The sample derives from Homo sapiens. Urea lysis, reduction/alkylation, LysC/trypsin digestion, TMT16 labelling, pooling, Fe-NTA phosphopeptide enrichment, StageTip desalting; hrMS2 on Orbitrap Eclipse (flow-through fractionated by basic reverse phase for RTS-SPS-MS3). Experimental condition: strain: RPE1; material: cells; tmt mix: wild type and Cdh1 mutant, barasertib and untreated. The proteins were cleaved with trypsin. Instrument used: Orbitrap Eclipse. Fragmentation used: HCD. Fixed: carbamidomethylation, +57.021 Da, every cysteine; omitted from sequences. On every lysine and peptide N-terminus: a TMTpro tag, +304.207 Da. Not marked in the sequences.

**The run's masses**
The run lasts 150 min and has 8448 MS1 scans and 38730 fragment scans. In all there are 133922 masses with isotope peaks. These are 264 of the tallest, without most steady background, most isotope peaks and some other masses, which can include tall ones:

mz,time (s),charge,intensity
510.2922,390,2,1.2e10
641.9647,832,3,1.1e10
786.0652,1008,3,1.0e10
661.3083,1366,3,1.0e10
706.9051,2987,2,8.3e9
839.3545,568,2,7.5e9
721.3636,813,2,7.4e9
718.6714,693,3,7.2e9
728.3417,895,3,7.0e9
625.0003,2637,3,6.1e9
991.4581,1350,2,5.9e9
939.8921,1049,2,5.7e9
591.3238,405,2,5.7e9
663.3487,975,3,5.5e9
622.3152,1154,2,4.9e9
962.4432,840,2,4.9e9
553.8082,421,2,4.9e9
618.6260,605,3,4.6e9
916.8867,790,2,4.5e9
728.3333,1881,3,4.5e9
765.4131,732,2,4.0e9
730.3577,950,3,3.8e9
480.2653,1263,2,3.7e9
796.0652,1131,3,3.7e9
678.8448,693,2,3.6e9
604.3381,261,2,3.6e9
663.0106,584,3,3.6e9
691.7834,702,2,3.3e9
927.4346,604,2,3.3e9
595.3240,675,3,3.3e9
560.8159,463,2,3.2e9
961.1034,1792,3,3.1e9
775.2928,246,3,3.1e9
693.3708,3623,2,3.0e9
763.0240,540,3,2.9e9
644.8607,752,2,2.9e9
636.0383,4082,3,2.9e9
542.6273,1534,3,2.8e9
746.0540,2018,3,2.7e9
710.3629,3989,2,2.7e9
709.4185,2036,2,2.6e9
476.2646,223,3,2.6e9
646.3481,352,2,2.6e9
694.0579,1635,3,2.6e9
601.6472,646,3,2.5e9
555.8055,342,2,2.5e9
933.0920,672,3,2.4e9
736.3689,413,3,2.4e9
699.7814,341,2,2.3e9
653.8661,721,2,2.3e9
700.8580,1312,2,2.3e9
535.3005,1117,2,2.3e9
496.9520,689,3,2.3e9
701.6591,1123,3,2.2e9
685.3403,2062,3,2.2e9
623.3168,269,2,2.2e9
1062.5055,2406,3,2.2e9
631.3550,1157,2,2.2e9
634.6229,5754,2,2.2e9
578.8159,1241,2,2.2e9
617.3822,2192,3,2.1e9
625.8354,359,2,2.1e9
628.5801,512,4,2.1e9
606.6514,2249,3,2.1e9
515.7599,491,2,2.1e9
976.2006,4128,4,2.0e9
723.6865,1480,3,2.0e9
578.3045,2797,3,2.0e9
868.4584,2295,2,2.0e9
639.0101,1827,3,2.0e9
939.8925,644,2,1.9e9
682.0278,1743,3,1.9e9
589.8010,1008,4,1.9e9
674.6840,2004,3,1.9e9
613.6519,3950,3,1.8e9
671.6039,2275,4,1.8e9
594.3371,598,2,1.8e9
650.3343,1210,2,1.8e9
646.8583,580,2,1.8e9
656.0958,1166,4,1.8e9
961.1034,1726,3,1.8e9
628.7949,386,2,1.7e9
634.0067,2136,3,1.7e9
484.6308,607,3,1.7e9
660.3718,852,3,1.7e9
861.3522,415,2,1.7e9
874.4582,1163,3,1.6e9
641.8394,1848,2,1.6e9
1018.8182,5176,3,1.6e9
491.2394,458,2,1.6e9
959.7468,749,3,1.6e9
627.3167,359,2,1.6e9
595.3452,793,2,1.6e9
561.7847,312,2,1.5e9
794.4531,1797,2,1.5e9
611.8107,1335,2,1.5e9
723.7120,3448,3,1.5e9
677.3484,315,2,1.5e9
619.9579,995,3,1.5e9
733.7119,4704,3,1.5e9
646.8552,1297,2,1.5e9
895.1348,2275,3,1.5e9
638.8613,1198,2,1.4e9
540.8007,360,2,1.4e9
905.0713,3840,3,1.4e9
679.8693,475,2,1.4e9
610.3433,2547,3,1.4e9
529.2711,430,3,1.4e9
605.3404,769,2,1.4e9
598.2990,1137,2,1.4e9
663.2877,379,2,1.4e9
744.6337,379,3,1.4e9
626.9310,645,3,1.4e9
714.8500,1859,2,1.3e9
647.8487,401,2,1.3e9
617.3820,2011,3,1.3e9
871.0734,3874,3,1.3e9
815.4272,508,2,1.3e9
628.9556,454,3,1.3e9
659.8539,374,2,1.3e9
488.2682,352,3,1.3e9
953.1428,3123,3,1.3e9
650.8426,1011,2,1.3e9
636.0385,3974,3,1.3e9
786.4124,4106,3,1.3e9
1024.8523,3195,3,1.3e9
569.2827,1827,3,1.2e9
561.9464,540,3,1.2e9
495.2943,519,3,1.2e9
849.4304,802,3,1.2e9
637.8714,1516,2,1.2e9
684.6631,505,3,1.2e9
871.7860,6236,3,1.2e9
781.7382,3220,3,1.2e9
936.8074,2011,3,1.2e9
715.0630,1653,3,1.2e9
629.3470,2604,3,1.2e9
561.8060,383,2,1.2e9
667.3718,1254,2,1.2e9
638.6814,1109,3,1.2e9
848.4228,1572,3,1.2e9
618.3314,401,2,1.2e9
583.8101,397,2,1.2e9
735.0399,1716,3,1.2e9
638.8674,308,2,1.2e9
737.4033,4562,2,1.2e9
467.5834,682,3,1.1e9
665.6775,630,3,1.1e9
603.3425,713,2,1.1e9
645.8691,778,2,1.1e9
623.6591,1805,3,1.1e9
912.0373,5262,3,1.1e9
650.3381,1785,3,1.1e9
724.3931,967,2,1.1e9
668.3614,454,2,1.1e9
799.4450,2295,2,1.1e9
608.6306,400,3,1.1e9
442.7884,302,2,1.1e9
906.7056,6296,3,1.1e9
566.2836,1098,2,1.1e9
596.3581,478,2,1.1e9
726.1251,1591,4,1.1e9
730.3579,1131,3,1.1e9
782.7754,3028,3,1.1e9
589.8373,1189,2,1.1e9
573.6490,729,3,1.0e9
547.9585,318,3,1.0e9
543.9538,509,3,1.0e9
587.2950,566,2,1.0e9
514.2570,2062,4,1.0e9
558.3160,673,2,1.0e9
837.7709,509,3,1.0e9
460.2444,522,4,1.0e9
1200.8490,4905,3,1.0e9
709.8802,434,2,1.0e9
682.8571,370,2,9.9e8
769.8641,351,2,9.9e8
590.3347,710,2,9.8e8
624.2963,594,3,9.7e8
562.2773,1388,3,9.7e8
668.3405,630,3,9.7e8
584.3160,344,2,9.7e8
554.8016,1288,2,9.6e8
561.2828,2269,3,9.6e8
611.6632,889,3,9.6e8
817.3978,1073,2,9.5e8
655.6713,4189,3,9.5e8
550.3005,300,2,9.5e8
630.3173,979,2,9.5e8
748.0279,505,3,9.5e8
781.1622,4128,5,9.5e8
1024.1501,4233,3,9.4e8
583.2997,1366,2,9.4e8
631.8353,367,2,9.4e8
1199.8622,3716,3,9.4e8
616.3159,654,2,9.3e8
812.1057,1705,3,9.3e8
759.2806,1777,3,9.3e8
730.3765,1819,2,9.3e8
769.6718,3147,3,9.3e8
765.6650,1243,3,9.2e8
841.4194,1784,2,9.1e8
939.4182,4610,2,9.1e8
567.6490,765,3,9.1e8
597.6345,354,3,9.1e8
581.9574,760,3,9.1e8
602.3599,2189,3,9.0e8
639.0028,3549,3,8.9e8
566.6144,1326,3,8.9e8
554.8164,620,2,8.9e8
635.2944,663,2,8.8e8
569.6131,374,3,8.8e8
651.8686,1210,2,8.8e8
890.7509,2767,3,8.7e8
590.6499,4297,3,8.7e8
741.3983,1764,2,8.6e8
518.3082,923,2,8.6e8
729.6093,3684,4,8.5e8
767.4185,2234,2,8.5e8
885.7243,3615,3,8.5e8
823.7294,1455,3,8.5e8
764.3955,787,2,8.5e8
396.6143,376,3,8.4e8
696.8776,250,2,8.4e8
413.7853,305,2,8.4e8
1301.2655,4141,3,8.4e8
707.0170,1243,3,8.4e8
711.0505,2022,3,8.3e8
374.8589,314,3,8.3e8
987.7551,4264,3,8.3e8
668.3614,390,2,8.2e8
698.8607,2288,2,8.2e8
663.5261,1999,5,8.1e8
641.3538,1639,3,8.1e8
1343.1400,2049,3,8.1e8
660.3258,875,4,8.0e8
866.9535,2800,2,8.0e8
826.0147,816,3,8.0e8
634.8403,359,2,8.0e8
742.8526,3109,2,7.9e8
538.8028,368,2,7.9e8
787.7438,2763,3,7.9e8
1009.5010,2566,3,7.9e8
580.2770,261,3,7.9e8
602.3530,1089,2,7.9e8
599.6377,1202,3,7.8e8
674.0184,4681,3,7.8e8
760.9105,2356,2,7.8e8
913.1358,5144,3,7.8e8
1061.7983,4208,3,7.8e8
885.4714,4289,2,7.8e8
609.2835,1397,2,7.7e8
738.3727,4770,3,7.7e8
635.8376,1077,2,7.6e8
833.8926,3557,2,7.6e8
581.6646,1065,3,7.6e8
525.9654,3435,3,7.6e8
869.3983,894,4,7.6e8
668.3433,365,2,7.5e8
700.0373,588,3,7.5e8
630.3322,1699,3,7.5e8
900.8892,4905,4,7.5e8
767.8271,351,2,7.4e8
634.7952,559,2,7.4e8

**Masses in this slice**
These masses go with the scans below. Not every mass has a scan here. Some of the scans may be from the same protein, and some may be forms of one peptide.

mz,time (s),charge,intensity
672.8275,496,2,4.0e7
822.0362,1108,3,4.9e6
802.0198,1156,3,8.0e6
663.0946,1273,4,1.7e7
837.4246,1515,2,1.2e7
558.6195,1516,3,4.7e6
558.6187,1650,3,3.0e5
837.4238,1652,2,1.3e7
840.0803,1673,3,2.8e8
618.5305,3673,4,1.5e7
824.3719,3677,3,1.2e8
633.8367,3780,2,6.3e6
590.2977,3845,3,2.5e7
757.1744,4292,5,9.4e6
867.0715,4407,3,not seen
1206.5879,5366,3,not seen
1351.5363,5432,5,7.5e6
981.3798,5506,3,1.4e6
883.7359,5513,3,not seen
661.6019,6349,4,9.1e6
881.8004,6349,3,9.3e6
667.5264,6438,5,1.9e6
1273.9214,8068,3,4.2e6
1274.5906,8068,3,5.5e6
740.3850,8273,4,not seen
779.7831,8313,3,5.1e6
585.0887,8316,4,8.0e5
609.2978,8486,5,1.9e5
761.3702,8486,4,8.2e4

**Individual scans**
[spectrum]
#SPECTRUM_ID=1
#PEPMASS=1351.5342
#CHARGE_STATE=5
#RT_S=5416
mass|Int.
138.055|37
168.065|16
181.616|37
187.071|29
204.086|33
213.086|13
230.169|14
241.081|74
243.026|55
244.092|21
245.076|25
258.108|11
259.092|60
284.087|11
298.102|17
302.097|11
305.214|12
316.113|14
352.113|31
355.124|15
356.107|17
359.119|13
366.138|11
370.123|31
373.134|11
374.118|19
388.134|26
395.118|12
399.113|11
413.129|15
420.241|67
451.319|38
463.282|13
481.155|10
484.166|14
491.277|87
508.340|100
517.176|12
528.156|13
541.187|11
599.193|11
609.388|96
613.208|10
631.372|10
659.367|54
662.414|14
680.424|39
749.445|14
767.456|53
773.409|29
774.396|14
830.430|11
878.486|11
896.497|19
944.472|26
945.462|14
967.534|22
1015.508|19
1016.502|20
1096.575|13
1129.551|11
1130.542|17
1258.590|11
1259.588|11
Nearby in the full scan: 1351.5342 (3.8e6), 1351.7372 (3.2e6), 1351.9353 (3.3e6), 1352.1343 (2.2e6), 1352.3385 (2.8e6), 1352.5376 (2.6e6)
Peptide candidates: no peptide assigned

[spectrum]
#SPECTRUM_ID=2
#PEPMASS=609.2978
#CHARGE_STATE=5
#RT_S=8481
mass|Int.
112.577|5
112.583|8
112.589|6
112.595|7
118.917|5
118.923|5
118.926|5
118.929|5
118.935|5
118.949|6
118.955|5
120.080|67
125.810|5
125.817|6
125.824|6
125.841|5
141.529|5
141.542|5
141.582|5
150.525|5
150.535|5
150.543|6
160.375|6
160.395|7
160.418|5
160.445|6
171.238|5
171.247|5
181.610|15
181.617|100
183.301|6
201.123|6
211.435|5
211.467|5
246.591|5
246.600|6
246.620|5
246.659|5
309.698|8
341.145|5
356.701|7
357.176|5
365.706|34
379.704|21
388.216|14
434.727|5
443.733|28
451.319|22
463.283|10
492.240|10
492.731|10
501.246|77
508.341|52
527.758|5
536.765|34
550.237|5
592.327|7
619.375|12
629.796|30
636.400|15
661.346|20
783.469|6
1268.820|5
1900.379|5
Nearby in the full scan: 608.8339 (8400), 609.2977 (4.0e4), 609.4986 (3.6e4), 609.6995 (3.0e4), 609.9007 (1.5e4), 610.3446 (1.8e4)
Peptide candidates:
#1 SAES[Phospho]PQDAADLFTDLENAFQGK, probability 90%
From: Gamma-tubulin complex component 3 (TUBGCP3, Q96CW5)
Assignments:
451.319	y1
508.341	y2
636.400	y3
783.469	y4
463.283	b2
592.327	b3
619.375	y3-NH3
661.346	b4-H3PO4
341.145	int(PQD)
357.176	int(LEN)
120.080	immonium F

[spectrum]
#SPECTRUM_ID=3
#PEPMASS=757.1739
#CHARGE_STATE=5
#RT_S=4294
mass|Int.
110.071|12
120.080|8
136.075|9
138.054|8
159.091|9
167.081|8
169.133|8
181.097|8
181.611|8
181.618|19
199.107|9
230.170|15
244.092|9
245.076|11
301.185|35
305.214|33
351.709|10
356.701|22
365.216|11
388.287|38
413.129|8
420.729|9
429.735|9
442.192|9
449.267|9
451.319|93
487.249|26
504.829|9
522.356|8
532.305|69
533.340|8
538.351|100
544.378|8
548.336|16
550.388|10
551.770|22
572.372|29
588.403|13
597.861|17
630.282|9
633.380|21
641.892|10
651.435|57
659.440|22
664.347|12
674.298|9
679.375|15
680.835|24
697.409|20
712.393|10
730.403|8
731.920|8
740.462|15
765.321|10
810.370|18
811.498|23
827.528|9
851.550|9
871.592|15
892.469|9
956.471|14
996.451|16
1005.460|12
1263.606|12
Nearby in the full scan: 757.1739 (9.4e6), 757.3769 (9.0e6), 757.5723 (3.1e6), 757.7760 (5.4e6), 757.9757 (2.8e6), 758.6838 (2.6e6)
Peptide candidates:
#1 SGT[Phospho]PTQDEMMDKPTSSSVDTM[Oxidation]SLLSK, probability 85%
From: Regulation of nuclear pre-mRNA domain-containing protein 2 (RPRD2, Q5VT52)
Assignments:
451.319	y1
538.351	y2
651.435	y3
851.550	y5
449.267	b2
630.282	b3
1005.460	b12^2
532.305	b3-H3PO4
730.403	b5-H3PO4
810.370	b5-H2O
956.471	b12-H3PO4^2
996.451	b12-H2O^2
442.192	int(PTQD)
679.375	int(MDK)
305.214	whole tag

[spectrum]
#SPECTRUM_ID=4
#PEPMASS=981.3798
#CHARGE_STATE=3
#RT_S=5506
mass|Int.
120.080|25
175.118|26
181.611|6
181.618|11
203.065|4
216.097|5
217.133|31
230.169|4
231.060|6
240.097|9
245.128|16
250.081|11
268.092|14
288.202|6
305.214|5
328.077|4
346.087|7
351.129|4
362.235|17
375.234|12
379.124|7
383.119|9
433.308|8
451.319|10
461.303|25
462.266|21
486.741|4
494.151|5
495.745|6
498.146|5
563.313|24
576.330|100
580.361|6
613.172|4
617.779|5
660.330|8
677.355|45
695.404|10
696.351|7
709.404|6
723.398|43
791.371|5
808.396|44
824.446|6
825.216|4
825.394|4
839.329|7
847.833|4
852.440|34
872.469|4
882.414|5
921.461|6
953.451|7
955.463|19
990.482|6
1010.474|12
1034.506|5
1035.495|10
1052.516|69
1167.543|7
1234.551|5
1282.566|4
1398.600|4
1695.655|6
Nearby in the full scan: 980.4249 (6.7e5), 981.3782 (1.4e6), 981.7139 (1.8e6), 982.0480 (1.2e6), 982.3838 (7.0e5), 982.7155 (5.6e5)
Peptide candidates:
#1 GVDFES[Phospho]S[Phospho]EDDDDDPFMNTSSLR, probability 99%
From: Double-strand break repair protein MRE11 (MRE11, P49959)
Assignments:
175.118	y1
288.202	y2
375.234	y3
462.266	y4
563.313	y5
677.355	y6
808.396	y7
955.463	y8
1052.516	y9
1167.543	y10
1282.566	y11
362.235	b1
461.303	b2
576.330	b3
723.398	b4
852.440	b5
660.330	y6-NH3
791.371	y7-NH3
1034.506	y9-H2O
1035.495	y9-NH3
921.461	b6-H3PO4
433.308	a2
695.404	a4
824.446	a5
203.065	int(DD-CO)
216.097	int(NT)
217.133	int(PF-CO)
231.060	int(DD)
245.128	int(PF)
346.087	int(DDD)
120.080	immonium F
305.214	whole tag

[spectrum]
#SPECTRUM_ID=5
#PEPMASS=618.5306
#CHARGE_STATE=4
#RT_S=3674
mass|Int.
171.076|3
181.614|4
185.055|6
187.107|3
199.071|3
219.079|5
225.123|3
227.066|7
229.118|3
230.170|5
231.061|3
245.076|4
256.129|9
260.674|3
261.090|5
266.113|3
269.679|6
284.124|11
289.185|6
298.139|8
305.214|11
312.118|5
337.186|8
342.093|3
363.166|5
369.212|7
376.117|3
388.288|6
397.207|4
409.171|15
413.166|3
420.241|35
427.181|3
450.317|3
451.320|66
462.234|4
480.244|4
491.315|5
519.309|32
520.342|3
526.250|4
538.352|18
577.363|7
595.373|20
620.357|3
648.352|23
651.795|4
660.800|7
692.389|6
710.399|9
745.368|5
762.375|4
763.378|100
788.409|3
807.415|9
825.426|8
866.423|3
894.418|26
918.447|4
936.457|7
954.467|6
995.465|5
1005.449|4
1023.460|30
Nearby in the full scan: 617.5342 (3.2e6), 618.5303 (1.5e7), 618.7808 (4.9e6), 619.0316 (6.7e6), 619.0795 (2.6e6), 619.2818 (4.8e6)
Peptide candidates:
#1 DVEDMELS[Phospho]DVEDDGSK, probability 99%
From: Regulation of nuclear pre-mRNA domain-containing protein 2 (RPRD2, Q5VT52)
Assignments:
451.320	y1
538.352	y2
269.679	y2^2
595.373	y3
710.399	y4
825.426	y5
954.467	y6
420.241	b1
519.309	b2
648.352	b3
763.378	b4
894.418	b5
1023.460	b6
520.342	y2-H2O
260.674	y2-H2O^2
577.363	y3-H2O
289.185	y3-H2O^2
692.389	y4-H2O
807.415	y5-H2O
936.457	y6-H2O
745.368	b4-H2O
1005.449	b6-H2O
491.315	a2
620.357	a3
866.423	a5
995.465	a6
227.066	int(ED-H2O)
229.118	int(VE)
231.061	int(DD)
245.076	int(ED)
261.090	int(ME)
376.117	int(EDM)
305.214	whole tag

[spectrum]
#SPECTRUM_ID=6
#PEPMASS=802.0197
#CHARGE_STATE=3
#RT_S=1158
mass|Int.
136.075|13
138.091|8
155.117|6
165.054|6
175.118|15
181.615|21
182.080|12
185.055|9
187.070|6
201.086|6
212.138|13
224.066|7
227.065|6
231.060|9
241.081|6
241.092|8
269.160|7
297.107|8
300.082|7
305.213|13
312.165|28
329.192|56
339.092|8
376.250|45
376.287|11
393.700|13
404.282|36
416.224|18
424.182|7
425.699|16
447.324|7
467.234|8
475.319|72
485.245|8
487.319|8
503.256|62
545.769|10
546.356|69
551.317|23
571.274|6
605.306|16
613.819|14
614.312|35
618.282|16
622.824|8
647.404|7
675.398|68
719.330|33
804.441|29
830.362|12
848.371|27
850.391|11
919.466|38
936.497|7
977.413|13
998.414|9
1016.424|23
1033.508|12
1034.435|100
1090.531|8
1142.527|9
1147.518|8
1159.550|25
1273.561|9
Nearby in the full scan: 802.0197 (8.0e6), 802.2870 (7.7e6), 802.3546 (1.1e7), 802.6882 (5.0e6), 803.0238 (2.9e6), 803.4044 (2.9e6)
Peptide candidates:
#1 AVAEEDNGS[Phospho]IGEETDSSPGR, probability 99%
From: Stromal interaction molecule 1 (STIM1, Q13586)
Assignments:
175.118	y1
329.192	y3
416.224	y4
503.256	y5
618.282	y6
719.330	y7
848.371	y8
977.413	y9
1034.435	y10
1147.518	y11
376.250	b1
475.319	b2
546.356	b3
675.398	b4
804.441	b5
919.466	b6
1033.508	b7
1090.531	b8
312.165	y3-NH3
485.245	y5-H2O
830.362	y8-H2O
1016.424	y10-H2O
1273.561	y13-H3PO4
1159.550	b9-H3PO4
447.324	a2
647.404	a4
187.070	int(GE)
201.086	int(AE)
305.213	whole tag

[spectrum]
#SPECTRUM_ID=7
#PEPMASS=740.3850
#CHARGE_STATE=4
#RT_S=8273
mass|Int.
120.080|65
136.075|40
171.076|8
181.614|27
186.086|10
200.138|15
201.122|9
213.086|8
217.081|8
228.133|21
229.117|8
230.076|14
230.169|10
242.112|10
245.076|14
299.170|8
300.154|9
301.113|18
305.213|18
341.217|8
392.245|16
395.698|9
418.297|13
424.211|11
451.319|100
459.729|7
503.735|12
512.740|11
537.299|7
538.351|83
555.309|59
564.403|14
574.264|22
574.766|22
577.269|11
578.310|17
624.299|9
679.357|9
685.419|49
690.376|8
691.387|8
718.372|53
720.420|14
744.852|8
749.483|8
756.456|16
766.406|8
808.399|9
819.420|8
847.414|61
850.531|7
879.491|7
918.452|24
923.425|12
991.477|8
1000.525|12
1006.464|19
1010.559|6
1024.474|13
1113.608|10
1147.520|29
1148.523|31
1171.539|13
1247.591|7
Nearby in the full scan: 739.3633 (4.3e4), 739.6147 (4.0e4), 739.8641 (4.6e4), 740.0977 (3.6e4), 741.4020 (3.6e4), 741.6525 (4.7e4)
Peptide candidates:
#1 SYYEANDVTSAINIIDEAFSK, probability 99%
From: General transcription factor 3C polypeptide 3 (GTF3C3, Q9Y5Q9)
Assignments:
451.319	y1
538.351	y2
685.419	y3
756.456	y4
1000.525	y6
1113.608	y7
392.245	b1
555.309	b2
718.372	b3
847.414	b4
918.452	b5
1147.520	b7
537.299	b2-H2O
690.376	a3
819.420	a4
186.086	int(AN)
200.138	int(IN-CO)
201.122	int(VT)
217.081	int(DE-CO)
228.133	int(IN)
229.117	int(ID)
230.076	int(ND)
245.076	int(DE)
299.170	int(AIN)
301.113	int(AND)
341.217	int(INI)
120.080	immonium F
136.075	immonium Y
305.213	whole tag
1148.523	b7 M+1

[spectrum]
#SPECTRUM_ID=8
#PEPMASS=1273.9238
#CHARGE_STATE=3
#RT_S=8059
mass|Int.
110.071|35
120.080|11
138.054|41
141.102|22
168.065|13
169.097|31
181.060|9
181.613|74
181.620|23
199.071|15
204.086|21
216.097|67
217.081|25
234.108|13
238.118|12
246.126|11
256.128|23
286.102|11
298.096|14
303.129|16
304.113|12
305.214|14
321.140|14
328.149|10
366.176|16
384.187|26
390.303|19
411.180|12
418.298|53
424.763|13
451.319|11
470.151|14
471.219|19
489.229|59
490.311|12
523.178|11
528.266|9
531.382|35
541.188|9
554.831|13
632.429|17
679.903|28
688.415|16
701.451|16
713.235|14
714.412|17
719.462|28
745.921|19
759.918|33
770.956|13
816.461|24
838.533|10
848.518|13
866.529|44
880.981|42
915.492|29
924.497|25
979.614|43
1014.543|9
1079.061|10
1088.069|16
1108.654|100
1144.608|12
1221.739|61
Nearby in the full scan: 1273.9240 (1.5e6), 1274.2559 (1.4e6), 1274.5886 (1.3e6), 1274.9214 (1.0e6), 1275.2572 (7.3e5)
Peptide candidates:
#1 LITSFLELHCLES[Phospho]PTELSQSSDSEAGDPASQS, probability 40%
#2 LITSFLELHCLESPTELSQSSDS[Phospho]EAGDPASQS, probability 15%
#3 LITSFLELHCLESPTELSQSS[Phospho]DSEAGDPASQS, probability 15%
#4 LITSFLELHCLESPTELSQS[Phospho]SDSEAGDPASQS, probability 15%
The site of the modification is ambiguous.
From: Cytochrome b-245 chaperone 1 (CYBC1, Q9BQA9)
Assignments under the best match:
234.108	y2
321.140	y3
489.229	y5
418.298	b1
531.382	b2
632.429	b3
719.462	b4
866.529	b5
979.614	b6
1108.654	b7
1221.739	b8
679.903	b9^2
759.918	b10^2
816.461	b11^2
880.981	b12^2
216.097	y2-H2O
217.081	y2-NH3
303.129	y3-H2O
304.113	y3-NH3
471.219	y5-H2O
701.451	b4-H2O
848.518	b5-H2O
915.492	b13-H3PO4^2
1014.543	b15-H3PO4^2
1079.061	b16-H3PO4^2
390.303	a1
838.533	a5
141.102	int(PA-CO)
169.097	int(PA)
238.118	int(PAS-H2O)
256.128	int(PAS)
298.096	int(HC)
328.149	int(PTE)
384.187	int(PASQ)
411.180	int(LHC)
528.266	int(PTELS)
110.071	immonium H
120.080	immonium F
305.214	whole tag

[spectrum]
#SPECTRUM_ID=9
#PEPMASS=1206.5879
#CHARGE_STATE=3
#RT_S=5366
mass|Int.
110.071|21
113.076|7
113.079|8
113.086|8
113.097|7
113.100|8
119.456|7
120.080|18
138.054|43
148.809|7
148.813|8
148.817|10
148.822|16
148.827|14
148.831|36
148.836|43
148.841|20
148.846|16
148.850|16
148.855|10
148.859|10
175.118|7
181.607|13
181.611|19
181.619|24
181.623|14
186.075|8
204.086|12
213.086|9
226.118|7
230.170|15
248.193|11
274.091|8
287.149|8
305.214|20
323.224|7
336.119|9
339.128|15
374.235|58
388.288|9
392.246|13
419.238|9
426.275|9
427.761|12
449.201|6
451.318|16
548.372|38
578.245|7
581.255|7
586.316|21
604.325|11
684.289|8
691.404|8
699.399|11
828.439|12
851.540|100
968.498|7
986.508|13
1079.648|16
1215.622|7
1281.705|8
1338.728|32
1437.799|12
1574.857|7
Peptide candidates:
#1 S[Phospho]PDLEASLDTLENNCHVGSDIDFRPK, probability 90%
From: Chromatin assembly factor 1 subunit A (CHAF1A, Q13111)
Assignments:
451.318	y1
548.372	y2
851.540	y4
426.275	y4^2
1079.648	y6
1281.705	y8
1338.728	y9
1437.799	y10
1574.857	y11
684.289	b3
586.316	b3-H3PO4
699.399	b4-H3PO4
828.439	b5-H3PO4
986.508	b7-H3PO4
110.071	immonium H
120.080	immonium F
305.214	whole tag

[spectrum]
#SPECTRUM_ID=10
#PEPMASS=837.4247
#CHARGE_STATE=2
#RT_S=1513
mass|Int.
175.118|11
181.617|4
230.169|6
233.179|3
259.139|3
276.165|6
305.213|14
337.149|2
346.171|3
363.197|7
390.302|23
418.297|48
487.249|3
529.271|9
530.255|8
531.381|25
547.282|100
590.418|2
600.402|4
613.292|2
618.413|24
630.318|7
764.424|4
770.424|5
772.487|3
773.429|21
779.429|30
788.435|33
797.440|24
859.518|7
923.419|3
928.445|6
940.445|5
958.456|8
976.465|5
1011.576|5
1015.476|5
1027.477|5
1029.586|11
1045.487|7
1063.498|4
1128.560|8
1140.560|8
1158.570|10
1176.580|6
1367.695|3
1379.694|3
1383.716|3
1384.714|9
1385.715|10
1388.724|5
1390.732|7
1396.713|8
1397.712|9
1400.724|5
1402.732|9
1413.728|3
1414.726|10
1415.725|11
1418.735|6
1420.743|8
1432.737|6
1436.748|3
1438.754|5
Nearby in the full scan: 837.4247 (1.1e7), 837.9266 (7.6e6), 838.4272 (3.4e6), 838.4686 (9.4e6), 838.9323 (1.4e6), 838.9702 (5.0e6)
Peptide candidates:
#1 IISPGSST[Phospho]PSSTR, probability 95%
From: Regulation of nuclear pre-mRNA domain-containing protein 2 (RPRD2, Q5VT52)
Assignments:
175.118	y1
276.165	y2
363.197	y3
547.282	y5
418.297	b1
531.381	b2
618.413	b3
772.487	b5
859.518	b6
259.139	y2-NH3
346.171	y3-NH3
529.271	y5-H2O
530.255	y5-NH3
630.318	y6-H3PO4
958.456	y10-H3PO4
1045.487	y11-H3PO4
1158.570	y12-H3PO4
600.402	b3-H2O
1029.586	b8-H3PO4
390.302	a1
590.418	a3
788.435	parent-H3PO4^2
305.213	whole tag

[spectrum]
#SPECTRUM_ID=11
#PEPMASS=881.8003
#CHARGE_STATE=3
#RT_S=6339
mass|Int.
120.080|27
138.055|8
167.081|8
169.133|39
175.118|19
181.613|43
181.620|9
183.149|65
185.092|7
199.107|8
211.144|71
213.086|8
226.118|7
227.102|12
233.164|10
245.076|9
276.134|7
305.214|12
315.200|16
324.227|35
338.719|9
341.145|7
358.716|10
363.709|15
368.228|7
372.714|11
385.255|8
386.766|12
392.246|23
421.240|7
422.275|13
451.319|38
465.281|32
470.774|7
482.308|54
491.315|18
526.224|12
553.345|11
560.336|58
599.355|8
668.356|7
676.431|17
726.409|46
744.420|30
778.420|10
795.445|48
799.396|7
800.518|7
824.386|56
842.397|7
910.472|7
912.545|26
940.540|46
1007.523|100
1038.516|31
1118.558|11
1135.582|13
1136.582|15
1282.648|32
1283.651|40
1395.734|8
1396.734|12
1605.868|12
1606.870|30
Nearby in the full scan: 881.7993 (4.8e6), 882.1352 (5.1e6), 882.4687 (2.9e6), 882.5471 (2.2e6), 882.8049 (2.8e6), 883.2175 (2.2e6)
Peptide candidates:
#1 SVS[Phospho]PSPVPLLFQPDQNAPPIR, probability 99%
From: a variant or close relative of Kinesin-like protein KIF23 (KIF23, Q02241)
Assignments:
175.118	y1
385.255	y3
482.308	y4
553.345	y5
795.445	y7
910.472	y8
1007.523	y9
1282.648	y11
1395.734	y12
1605.868	y14
392.246	b1
491.315	b2
842.397	b5
1038.516	b7
368.228	y3-NH3
465.281	y4-NH3
778.420	y7-NH3
1118.558	y10-NH3
560.336	b3-H3PO4
744.420	b5-H3PO4
824.386	b5-H2O
940.540	b7-H3PO4
167.081	int(PS-H2O)
183.149	int(PL-CO)
185.092	int(PS)
211.144	int(PL)
213.086	int(PD)
226.118	int(QP)
276.134	int(FQ)
324.227	int(PLL)
341.145	int(QPD)
526.224	int(PDQNA)
599.355	int(PLLFQ)
120.080	immonium F
305.214	whole tag
1283.651	y11 M+1
1396.734	y12 M+1

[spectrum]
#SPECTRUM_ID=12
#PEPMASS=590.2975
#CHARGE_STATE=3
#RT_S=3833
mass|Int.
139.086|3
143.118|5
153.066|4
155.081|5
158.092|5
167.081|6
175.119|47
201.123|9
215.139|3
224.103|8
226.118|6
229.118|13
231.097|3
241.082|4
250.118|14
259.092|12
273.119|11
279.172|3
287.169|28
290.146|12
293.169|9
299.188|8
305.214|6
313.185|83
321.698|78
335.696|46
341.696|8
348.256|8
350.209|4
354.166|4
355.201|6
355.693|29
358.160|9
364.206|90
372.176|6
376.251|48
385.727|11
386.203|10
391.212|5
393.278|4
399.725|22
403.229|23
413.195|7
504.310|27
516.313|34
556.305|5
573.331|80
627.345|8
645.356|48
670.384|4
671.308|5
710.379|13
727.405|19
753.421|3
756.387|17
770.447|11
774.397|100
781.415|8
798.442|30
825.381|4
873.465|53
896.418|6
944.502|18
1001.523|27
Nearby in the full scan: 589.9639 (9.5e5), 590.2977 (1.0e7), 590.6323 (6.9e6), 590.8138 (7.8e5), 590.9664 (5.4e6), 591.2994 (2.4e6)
Peptide candidates:
#1 AQS[Phospho]PGAVEEILDR, probability 99%
From: BET1-like protein (BET1L, Q9NYM9)
Assignments:
175.119	y1
290.146	y2
403.229	y3
516.313	y4
645.356	y5
774.397	y6
873.465	y7
944.502	y8
1001.523	y9
376.251	b1
504.310	b2
671.308	b3
825.381	b5
896.418	b6
158.092	y1-NH3
273.119	y2-NH3
386.203	y3-NH3
627.345	y5-H2O
756.387	y6-H2O
573.331	b3-H3PO4
670.384	b4-H3PO4
727.405	b5-H3PO4
798.442	b6-H3PO4
348.256	a1
155.081	int(PG)
201.123	int(VE-CO)
226.118	int(PGA)
229.118	int(VE)
231.097	int(EE-CO)
241.082	int(EE-H2O)
259.092	int(EE)
354.166	int(EEI-H2O)
358.160	int(VEE)
372.176	int(EEI)
305.214	whole tag

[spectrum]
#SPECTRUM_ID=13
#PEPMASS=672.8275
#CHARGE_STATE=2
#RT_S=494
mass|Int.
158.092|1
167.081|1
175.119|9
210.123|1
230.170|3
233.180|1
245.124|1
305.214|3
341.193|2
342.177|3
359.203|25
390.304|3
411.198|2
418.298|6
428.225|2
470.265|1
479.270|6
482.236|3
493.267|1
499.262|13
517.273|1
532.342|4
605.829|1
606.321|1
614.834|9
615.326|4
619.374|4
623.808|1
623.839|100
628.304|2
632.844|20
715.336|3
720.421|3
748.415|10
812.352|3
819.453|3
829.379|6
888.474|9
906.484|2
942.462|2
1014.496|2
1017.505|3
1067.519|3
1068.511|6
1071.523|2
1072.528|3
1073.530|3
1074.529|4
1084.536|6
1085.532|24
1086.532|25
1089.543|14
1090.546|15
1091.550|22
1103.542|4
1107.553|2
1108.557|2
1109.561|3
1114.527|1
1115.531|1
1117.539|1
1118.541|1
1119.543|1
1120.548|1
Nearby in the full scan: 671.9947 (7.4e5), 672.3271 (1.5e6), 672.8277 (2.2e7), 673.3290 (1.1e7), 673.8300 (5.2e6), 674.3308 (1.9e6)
Peptide candidates:
#1 LNSEAS[Phospho]PSR, probability 99%
From: Chromatin assembly factor 1 subunit A (CHAF1A, Q13111)
Assignments:
175.119	y1
359.203	y3
418.298	b1
532.342	b2
619.374	b3
748.415	b4
819.453	b5
158.092	y1-NH3
245.124	y2-NH3
341.193	y3-H2O
342.177	y3-NH3
428.225	y4-H3PO4
499.262	y5-H3PO4
628.304	y6-H3PO4
715.336	y7-H3PO4
829.379	y8-H3PO4
888.474	b6-H3PO4
390.304	a1
720.421	a4
623.839	parent-H3PO4^2
305.214	whole tag

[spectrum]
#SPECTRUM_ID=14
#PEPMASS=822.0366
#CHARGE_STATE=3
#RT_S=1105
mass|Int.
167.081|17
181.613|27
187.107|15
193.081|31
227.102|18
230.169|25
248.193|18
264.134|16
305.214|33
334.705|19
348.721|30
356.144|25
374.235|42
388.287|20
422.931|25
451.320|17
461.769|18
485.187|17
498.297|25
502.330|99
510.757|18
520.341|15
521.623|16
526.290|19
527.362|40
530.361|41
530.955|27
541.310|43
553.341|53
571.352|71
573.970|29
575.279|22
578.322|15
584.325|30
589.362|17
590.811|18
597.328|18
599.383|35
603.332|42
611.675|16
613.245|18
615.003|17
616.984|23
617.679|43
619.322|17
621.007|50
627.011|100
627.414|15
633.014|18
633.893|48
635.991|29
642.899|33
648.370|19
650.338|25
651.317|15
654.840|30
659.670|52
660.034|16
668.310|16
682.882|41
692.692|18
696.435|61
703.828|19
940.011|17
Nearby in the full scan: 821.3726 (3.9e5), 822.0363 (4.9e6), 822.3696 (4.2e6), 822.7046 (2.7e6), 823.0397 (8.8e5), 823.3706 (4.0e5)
Peptide candidates: unknown

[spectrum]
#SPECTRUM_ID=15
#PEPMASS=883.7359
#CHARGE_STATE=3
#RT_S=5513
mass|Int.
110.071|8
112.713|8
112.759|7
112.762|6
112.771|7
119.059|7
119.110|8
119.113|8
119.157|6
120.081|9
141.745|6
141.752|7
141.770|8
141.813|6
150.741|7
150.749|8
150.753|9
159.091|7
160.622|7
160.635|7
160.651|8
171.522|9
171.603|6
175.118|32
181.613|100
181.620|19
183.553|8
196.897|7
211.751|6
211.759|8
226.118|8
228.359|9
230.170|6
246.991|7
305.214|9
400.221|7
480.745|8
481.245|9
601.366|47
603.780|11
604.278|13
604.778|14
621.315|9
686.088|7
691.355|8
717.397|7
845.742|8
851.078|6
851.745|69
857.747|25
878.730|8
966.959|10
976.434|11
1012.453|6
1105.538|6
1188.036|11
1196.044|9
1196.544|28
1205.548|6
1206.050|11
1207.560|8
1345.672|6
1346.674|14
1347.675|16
Peptide candidates:
#1 SNDRNS[Phospho]MDIQCEVDALLER, probability 85%
From: Kinesin-like protein KIF23 (KIF23, Q02241)
Assignments:
175.118	y1
601.366	y5
1345.672	y11
621.315	b3
400.221	y3-NH3
604.278	b3-NH3
480.745	b6-H3PO4^2
603.780	b8-H3PO4^2
851.078	parent-H3PO4^3
305.214	whole tag
481.245	b6-H3PO4^2 M+1

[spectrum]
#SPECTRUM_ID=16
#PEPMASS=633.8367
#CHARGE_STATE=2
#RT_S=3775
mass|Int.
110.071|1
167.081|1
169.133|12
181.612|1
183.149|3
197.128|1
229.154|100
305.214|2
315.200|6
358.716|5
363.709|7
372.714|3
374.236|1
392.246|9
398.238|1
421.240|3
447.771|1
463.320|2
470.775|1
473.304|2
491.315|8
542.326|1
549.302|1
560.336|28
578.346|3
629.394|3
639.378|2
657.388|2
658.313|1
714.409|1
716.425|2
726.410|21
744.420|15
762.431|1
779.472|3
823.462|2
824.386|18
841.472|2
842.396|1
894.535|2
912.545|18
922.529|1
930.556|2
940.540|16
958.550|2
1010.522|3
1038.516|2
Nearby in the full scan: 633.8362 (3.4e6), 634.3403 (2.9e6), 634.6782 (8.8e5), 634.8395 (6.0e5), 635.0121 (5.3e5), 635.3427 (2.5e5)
Relative to scan 11, the neutral mass is about 1376.72 Da lighter. Shared peaks include scan 11's b1, b2, b5 and b7. Moved by the same mass: that scan's y14 to 229.154 (y2 here).
Peptide candidates:
#1 SVS[Phospho]PSPVPL, probability 95%
From: Kinesin-like protein KIF23 (KIF23, Q02241)
Assignments:
229.154	y2
392.246	b1
491.315	b2
658.313	b3
842.396	b5
1038.516	b7
473.304	b2-H2O
560.336	b3-H3PO4
657.388	b4-H3PO4
744.420	b5-H3PO4
824.386	b5-H2O
841.472	b6-H3PO4
940.540	b7-H3PO4
463.320	a2
1010.522	a7
169.133	int(PV-CO)
197.128	int(PV)
305.214	whole tag

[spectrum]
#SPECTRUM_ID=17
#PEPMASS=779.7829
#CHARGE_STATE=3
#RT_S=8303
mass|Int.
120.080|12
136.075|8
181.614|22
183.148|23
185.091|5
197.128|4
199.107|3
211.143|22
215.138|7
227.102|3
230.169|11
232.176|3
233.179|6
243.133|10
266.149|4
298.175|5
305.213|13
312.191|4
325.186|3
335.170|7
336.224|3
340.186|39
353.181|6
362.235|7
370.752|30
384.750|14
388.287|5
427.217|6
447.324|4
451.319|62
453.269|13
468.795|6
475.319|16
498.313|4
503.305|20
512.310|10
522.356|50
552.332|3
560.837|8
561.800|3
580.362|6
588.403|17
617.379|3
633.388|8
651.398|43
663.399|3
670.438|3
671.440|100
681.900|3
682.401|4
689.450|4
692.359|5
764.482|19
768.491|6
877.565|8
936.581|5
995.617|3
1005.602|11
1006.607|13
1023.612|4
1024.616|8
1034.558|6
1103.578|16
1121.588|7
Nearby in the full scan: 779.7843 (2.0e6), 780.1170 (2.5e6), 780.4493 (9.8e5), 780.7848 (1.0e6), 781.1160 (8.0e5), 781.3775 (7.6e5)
Peptide candidates:
#1 GLLT[Phospho]PPASPLELLEAK, probability 99%
From: Krueppel-like factor 2 (KLF2, Q9Y5W3)
Assignments:
451.319	y1
522.356	y2
651.398	y3
764.482	y4
877.565	y5
1006.607	y6
362.235	b1
475.319	b2
588.403	b3
1034.558	b7
1121.588	b8
633.388	y3-H2O
671.440	b4-H3PO4
768.491	b5-H3PO4
936.581	b7-H3PO4
1023.612	b8-H3PO4
1103.578	b8-H2O
447.324	a2
183.148	int(PL-CO)
185.091	int(SP)
211.143	int(PL)
215.138	int(LE-CO)
243.133	int(LE)
266.149	int(PPA)
298.175	int(SPL)
340.186	int(PLE)
353.181	int(PPAS)
427.217	int(SPLE)
453.269	int(PLEL)
305.213	whole tag

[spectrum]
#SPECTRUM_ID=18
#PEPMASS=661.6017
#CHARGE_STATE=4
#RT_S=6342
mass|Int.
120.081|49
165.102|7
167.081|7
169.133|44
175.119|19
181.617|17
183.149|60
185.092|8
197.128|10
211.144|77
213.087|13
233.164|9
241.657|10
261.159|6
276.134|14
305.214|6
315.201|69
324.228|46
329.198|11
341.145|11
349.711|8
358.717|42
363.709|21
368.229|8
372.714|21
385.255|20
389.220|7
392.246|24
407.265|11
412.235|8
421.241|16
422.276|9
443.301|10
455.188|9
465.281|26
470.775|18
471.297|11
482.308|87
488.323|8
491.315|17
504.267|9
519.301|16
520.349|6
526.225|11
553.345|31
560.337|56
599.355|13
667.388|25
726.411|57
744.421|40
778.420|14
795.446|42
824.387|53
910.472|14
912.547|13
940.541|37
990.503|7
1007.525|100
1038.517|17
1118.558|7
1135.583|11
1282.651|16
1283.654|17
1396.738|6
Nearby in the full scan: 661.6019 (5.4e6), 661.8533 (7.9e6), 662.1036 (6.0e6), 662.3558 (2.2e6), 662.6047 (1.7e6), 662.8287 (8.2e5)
The same neutral mass as scan 11, at another charge and at about the same time. Shared peaks include that scan's y1, y3, y4, y5, y7, y8, y9 and y11.
Peptide candidates:
#1 SVS[Phospho]PSPVPLLFQPDQNAPPIR, probability 98%
From: a variant or close relative of Kinesin-like protein KIF23 (KIF23, Q02241)
Assignments:
175.119	y1
385.255	y3
482.308	y4
241.657	y4^2
553.345	y5
667.388	y6
795.446	y7
910.472	y8
1007.525	y9
504.267	y9^2
1282.651	y11
392.246	b1
491.315	b2
1038.517	b7
368.229	y3-NH3
465.281	y4-NH3
778.420	y7-NH3
990.503	y9-NH3
1118.558	y10-NH3
560.337	b3-H3PO4
744.421	b5-H3PO4
824.387	b5-H2O
940.541	b7-H3PO4
167.081	int(PS-H2O)
169.133	int(PV-CO)
183.149	int(PL-CO)
185.092	int(PS)
197.128	int(PV)
211.144	int(PL)
213.087	int(PD)
233.164	int(LF-CO)
261.159	int(LF)
276.134	int(FQ)
324.228	int(PLL)
341.145	int(QPD)
389.220	int(LFQ)
407.265	int(PVPL)
455.188	int(PDQN)
471.297	int(PLLF)
520.349	int(PVPLL)
526.225	int(PDQNA)
599.355	int(PLLFQ)
120.081	immonium F
305.214	whole tag
1283.654	y11 M+1

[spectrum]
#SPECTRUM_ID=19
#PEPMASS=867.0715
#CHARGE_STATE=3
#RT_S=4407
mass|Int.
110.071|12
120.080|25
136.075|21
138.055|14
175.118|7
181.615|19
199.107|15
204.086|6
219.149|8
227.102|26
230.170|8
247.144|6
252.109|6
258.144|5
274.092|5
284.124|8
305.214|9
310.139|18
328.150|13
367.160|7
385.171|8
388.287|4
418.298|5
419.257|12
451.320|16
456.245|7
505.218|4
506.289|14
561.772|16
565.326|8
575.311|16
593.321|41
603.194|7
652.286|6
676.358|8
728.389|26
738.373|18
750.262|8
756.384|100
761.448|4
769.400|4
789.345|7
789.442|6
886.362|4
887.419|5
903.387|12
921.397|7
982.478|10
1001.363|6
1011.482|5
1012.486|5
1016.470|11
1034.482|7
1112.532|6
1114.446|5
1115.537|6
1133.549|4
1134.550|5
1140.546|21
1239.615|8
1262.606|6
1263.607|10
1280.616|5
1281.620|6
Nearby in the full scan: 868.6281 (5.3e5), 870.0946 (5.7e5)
Peptide candidates:
#1 NSSYPETGVFVINHFTCRS[Phospho], probability 90%
#2 NSSYPETGVFVINHFT[Phospho]CRS, probability 10%
The site of the modification is ambiguous.
From: Isoform 2 of Cyclin-dependent kinase 17 (CDK17, Q00537-2)
Assignments under the best match:
603.194	y4
750.262	y5
1001.363	y7
1114.446	y8
419.257	b1
506.289	b2
593.321	b3
756.384	b4
982.478	b6
1140.546	b8
1239.615	b9
505.218	y4-H3PO4
652.286	y5-H3PO4
789.345	y6-H3PO4
903.387	y7-H3PO4
1016.470	y8-H3PO4
1115.537	y9-H3PO4
1262.606	y10-H3PO4
575.311	b3-H2O
738.373	b4-H2O
565.326	a3
728.389	a4
199.107	int(PE-CO)
219.149	int(VF-CO)
227.102	int(PE)
247.144	int(VF)
252.109	int(NH)
258.144	int(TGV)
310.139	int(PET-H2O)
328.150	int(PET)
385.171	int(PETG)
110.071	immonium H
120.080	immonium F
136.075	immonium Y
305.214	whole tag

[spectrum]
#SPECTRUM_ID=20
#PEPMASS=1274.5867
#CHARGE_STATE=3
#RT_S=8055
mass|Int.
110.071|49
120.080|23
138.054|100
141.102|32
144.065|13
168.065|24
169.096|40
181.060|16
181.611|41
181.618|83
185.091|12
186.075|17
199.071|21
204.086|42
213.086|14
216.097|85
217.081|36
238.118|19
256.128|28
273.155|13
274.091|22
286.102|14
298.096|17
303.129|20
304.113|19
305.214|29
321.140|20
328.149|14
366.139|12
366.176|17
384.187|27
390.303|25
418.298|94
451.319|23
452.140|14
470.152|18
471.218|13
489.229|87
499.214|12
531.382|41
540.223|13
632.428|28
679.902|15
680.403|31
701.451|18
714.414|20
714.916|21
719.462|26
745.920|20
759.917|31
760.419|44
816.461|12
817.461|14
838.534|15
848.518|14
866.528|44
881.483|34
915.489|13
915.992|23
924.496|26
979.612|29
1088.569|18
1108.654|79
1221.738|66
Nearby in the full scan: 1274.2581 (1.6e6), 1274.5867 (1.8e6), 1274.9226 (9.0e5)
Peptide candidates:
#1 LITSFLELHCLES[Phospho]PTELSQSSDSEAGDPASQS with an M+2 precursor, probability 50%
#2 LITSFLELHCLESPTELSQSSDS[Phospho]EAGDPASQS with an M+2 precursor, probability 10%
#3 LITSFLELHCLESPTELS[Phospho]QSSDSEAGDPASQS with an M+2 precursor, probability 10%
#4 LITSFLELHCLESPTELSQSS[Phospho]DSEAGDPASQS with an M+2 precursor, probability 10%
The site of the modification is ambiguous.
From: Cytochrome b-245 chaperone 1 (CYBC1, Q9BQA9), if the peptide is right
Assignments under the best match:
321.140	y3
489.229	y5
418.298	b1
531.382	b2
632.428	b3
719.462	b4
866.528	b5
979.612	b6
1108.654	b7
1221.738	b8
679.902	b9^2
759.917	b10^2
816.461	b11^2
216.097	y2-H2O
217.081	y2-NH3
303.129	y3-H2O
304.113	y3-NH3
471.218	y5-H2O
701.451	b4-H2O
848.518	b5-H2O
915.489	b13-H3PO4^2
390.303	a1
838.534	a5
141.102	int(PA-CO)
169.096	int(PA)
185.091	int(DP-CO)
213.086	int(DP)
238.118	int(PAS-H2O)
256.128	int(PAS)
298.096	int(HC)
328.149	int(PTE)
384.187	int(PASQ)
540.223	int(ELHC)
110.071	immonium H
120.080	immonium F
305.214	whole tag
680.403	b9^2 M+1
760.419	b10^2 M+1
915.992	b13-H3PO4^2 M+1

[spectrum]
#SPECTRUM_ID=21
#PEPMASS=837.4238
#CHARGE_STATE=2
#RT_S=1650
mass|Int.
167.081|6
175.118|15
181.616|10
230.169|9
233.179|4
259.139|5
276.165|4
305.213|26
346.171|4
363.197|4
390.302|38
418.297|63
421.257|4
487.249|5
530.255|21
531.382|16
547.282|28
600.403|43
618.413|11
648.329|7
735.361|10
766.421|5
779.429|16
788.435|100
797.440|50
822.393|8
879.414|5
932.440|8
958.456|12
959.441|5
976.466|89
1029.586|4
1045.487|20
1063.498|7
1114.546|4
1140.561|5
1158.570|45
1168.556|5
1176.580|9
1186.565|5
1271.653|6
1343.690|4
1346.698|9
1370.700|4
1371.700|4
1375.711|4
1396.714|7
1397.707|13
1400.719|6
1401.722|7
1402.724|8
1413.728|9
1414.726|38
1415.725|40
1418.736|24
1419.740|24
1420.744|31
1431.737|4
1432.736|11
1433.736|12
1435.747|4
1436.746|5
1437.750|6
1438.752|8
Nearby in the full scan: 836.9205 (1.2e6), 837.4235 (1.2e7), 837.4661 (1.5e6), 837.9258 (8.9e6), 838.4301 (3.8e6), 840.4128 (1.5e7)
Same precursor as scan 10, but 2 min later. A modification may sit on another residue here, which would move the fragments between the two sites. Shared peaks include that scan's b1, b2, y1, y2, y3 and y5.
Peptide candidates:
#1 IIS[Phospho]PGSSTPSSTR, probability 99%
From: Regulation of nuclear pre-mRNA domain-containing protein 2 (RPRD2, Q5VT52)
Assignments:
175.118	y1
276.165	y2
363.197	y3
547.282	y5
648.329	y6
735.361	y7
822.393	y8
879.414	y9
976.466	y10
418.297	b1
531.382	b2
259.139	y2-NH3
346.171	y3-NH3
530.255	y5-NH3
958.456	y10-H2O
959.441	y10-NH3
1045.487	y11-H3PO4
1158.570	y12-H3PO4
600.403	b3-H3PO4
1029.586	b8-H3PO4
390.302	a1
788.435	parent-H3PO4^2
305.213	whole tag

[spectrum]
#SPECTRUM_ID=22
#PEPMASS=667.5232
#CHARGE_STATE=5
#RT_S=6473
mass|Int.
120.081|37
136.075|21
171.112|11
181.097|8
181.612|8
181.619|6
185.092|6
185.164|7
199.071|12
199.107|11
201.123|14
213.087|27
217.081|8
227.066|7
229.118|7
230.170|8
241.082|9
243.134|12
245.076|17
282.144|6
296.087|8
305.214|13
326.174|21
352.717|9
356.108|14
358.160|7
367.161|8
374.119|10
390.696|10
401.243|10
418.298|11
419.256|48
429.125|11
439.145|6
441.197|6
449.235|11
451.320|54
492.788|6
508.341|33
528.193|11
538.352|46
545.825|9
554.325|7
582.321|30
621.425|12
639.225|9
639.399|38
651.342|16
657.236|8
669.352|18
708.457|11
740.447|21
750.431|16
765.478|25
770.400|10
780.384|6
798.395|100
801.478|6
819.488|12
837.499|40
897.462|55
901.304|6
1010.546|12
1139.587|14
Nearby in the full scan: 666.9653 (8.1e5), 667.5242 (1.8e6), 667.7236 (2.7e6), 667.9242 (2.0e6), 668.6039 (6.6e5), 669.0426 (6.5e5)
Peptide candidates:
#1 NYSEVIEVDES[Phospho]DVEEDIFPTTSK, probability 99%
From: Double-strand break repair protein MRE11 (MRE11, P49959)
Assignments:
451.320	y1
538.352	y2
639.399	y3
740.447	y4
837.499	y5
492.788	y6^2
419.256	b1
582.321	b2
669.352	b3
798.395	b4
897.462	b5
1010.546	b6
1139.587	b7
819.488	y5-H2O
651.342	b3-H2O
780.384	b4-H2O
554.325	a2
770.400	a4
171.112	int(PT-CO)
181.097	int(PT-H2O)
199.071	int(SE-H2O)
199.107	int(PT)
201.123	int(EV-CO)
217.081	int(SE)
227.066	int(DE-H2O)
229.118	int(EV)
243.134	int(IE)
245.076	int(DE)
356.108	int(EED-H2O)
358.160	int(VEE)
374.119	int(EED)
120.081	immonium F
136.075	immonium Y
305.214	whole tag

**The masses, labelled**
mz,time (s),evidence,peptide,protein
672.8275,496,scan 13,LNSEAS[Phospho]PSR,CHAF1A
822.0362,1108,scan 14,no label,-
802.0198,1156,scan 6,AVAEEDNGS[Phospho]IGEETDSSPGR,STIM1
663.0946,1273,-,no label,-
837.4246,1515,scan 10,IISPGSST[Phospho]PSSTR,RPRD2
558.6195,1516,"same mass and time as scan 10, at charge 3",IISPGSST[Phospho]PSSTR,RPRD2
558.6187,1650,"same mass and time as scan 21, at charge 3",IIS[Phospho]PGSSTPSSTR,RPRD2
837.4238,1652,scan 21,IIS[Phospho]PGSSTPSSTR,RPRD2
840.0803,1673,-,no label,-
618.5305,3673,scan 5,DVEDMELS[Phospho]DVEDDGSK,RPRD2
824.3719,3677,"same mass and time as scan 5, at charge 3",DVEDMELS[Phospho]DVEDDGSK,RPRD2
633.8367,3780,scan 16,SVS[Phospho]PSPVPL,KIF23
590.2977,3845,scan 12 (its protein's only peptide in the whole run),AQS[Phospho]PGAVEEILDR,BET1L (rests on one peptide)
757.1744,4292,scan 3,SGT[Phospho]PTQDEMMDKPTSSSVDTM[Oxidation]SLLSK,RPRD2
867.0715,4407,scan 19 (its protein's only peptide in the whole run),NSSYPETGVFVINHFTCRS[Phospho] (site uncertain),CDK17 (rests on one peptide)
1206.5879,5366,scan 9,S[Phospho]PDLEASLDTLENNCHVGSDIDFRPK,CHAF1A
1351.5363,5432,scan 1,no label,-
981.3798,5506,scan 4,GVDFES[Phospho]S[Phospho]EDDDDDPFMNTSSLR,MRE11
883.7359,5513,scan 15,SNDRNS[Phospho]MDIQCEVDALLER,KIF23
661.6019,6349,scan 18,SVS[Phospho]PSPVPLLFQPDQNAPPIR,a variant or close relative of KIF23
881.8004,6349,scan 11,SVS[Phospho]PSPVPLLFQPDQNAPPIR,a variant or close relative of KIF23
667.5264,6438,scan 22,NYSEVIEVDES[Phospho]DVEEDIFPTTSK,MRE11
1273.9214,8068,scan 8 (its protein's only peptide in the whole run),LITSFLELHCLES[Phospho]PTELSQSSDSEAGDPASQS (site uncertain),CYBC1 (rests on one peptide)
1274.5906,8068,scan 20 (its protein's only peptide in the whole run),LITSFLELHCLES[Phospho]PTELSQSSDSEAGDPASQS with an M+2 precursor (uncertain),"CYBC1, if the peptide is right (rests on one peptide)"
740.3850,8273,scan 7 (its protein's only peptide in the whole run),SYYEANDVTSAINIIDEAFSK,GTF3C3 (rests on one peptide)
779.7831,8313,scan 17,GLLT[Phospho]PPASPLELLEAK,KLF2
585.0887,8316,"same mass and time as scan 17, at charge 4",GLLT[Phospho]PPASPLELLEAK,KLF2
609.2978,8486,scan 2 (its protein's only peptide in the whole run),SAES[Phospho]PQDAADLFTDLENAFQGK,TUBGCP3 (rests on one peptide)
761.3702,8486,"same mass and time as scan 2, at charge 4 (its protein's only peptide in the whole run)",SAES[Phospho]PQDAADLFTDLENAFQGK,TUBGCP3 (rests on one peptide)

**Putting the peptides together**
- Scans 3, 5, 10 and 21: 3 peptides of Regulation of nuclear pre-mRNA domain-containing protein 2 (RPRD2, Q5VT52). These scans cover residues 367-382 and 730-768 of its 1461 residues.
- Scans 4 and 22: 2 peptides of Double-strand break repair protein MRE11 (MRE11, P49959). These scans cover residues 639-661 and 683-704 of its 708 residues.
- Scans 9 and 13: 2 peptides of Chromatin assembly factor 1 subunit A (CHAF1A, Q13111). These scans cover residues 65-90 and 136-144 of its 956 residues.
- Scans 11, 15, 16 and 18: 3 peptides of Kinesin-like protein KIF23 (KIF23, Q02241) or of its close relatives.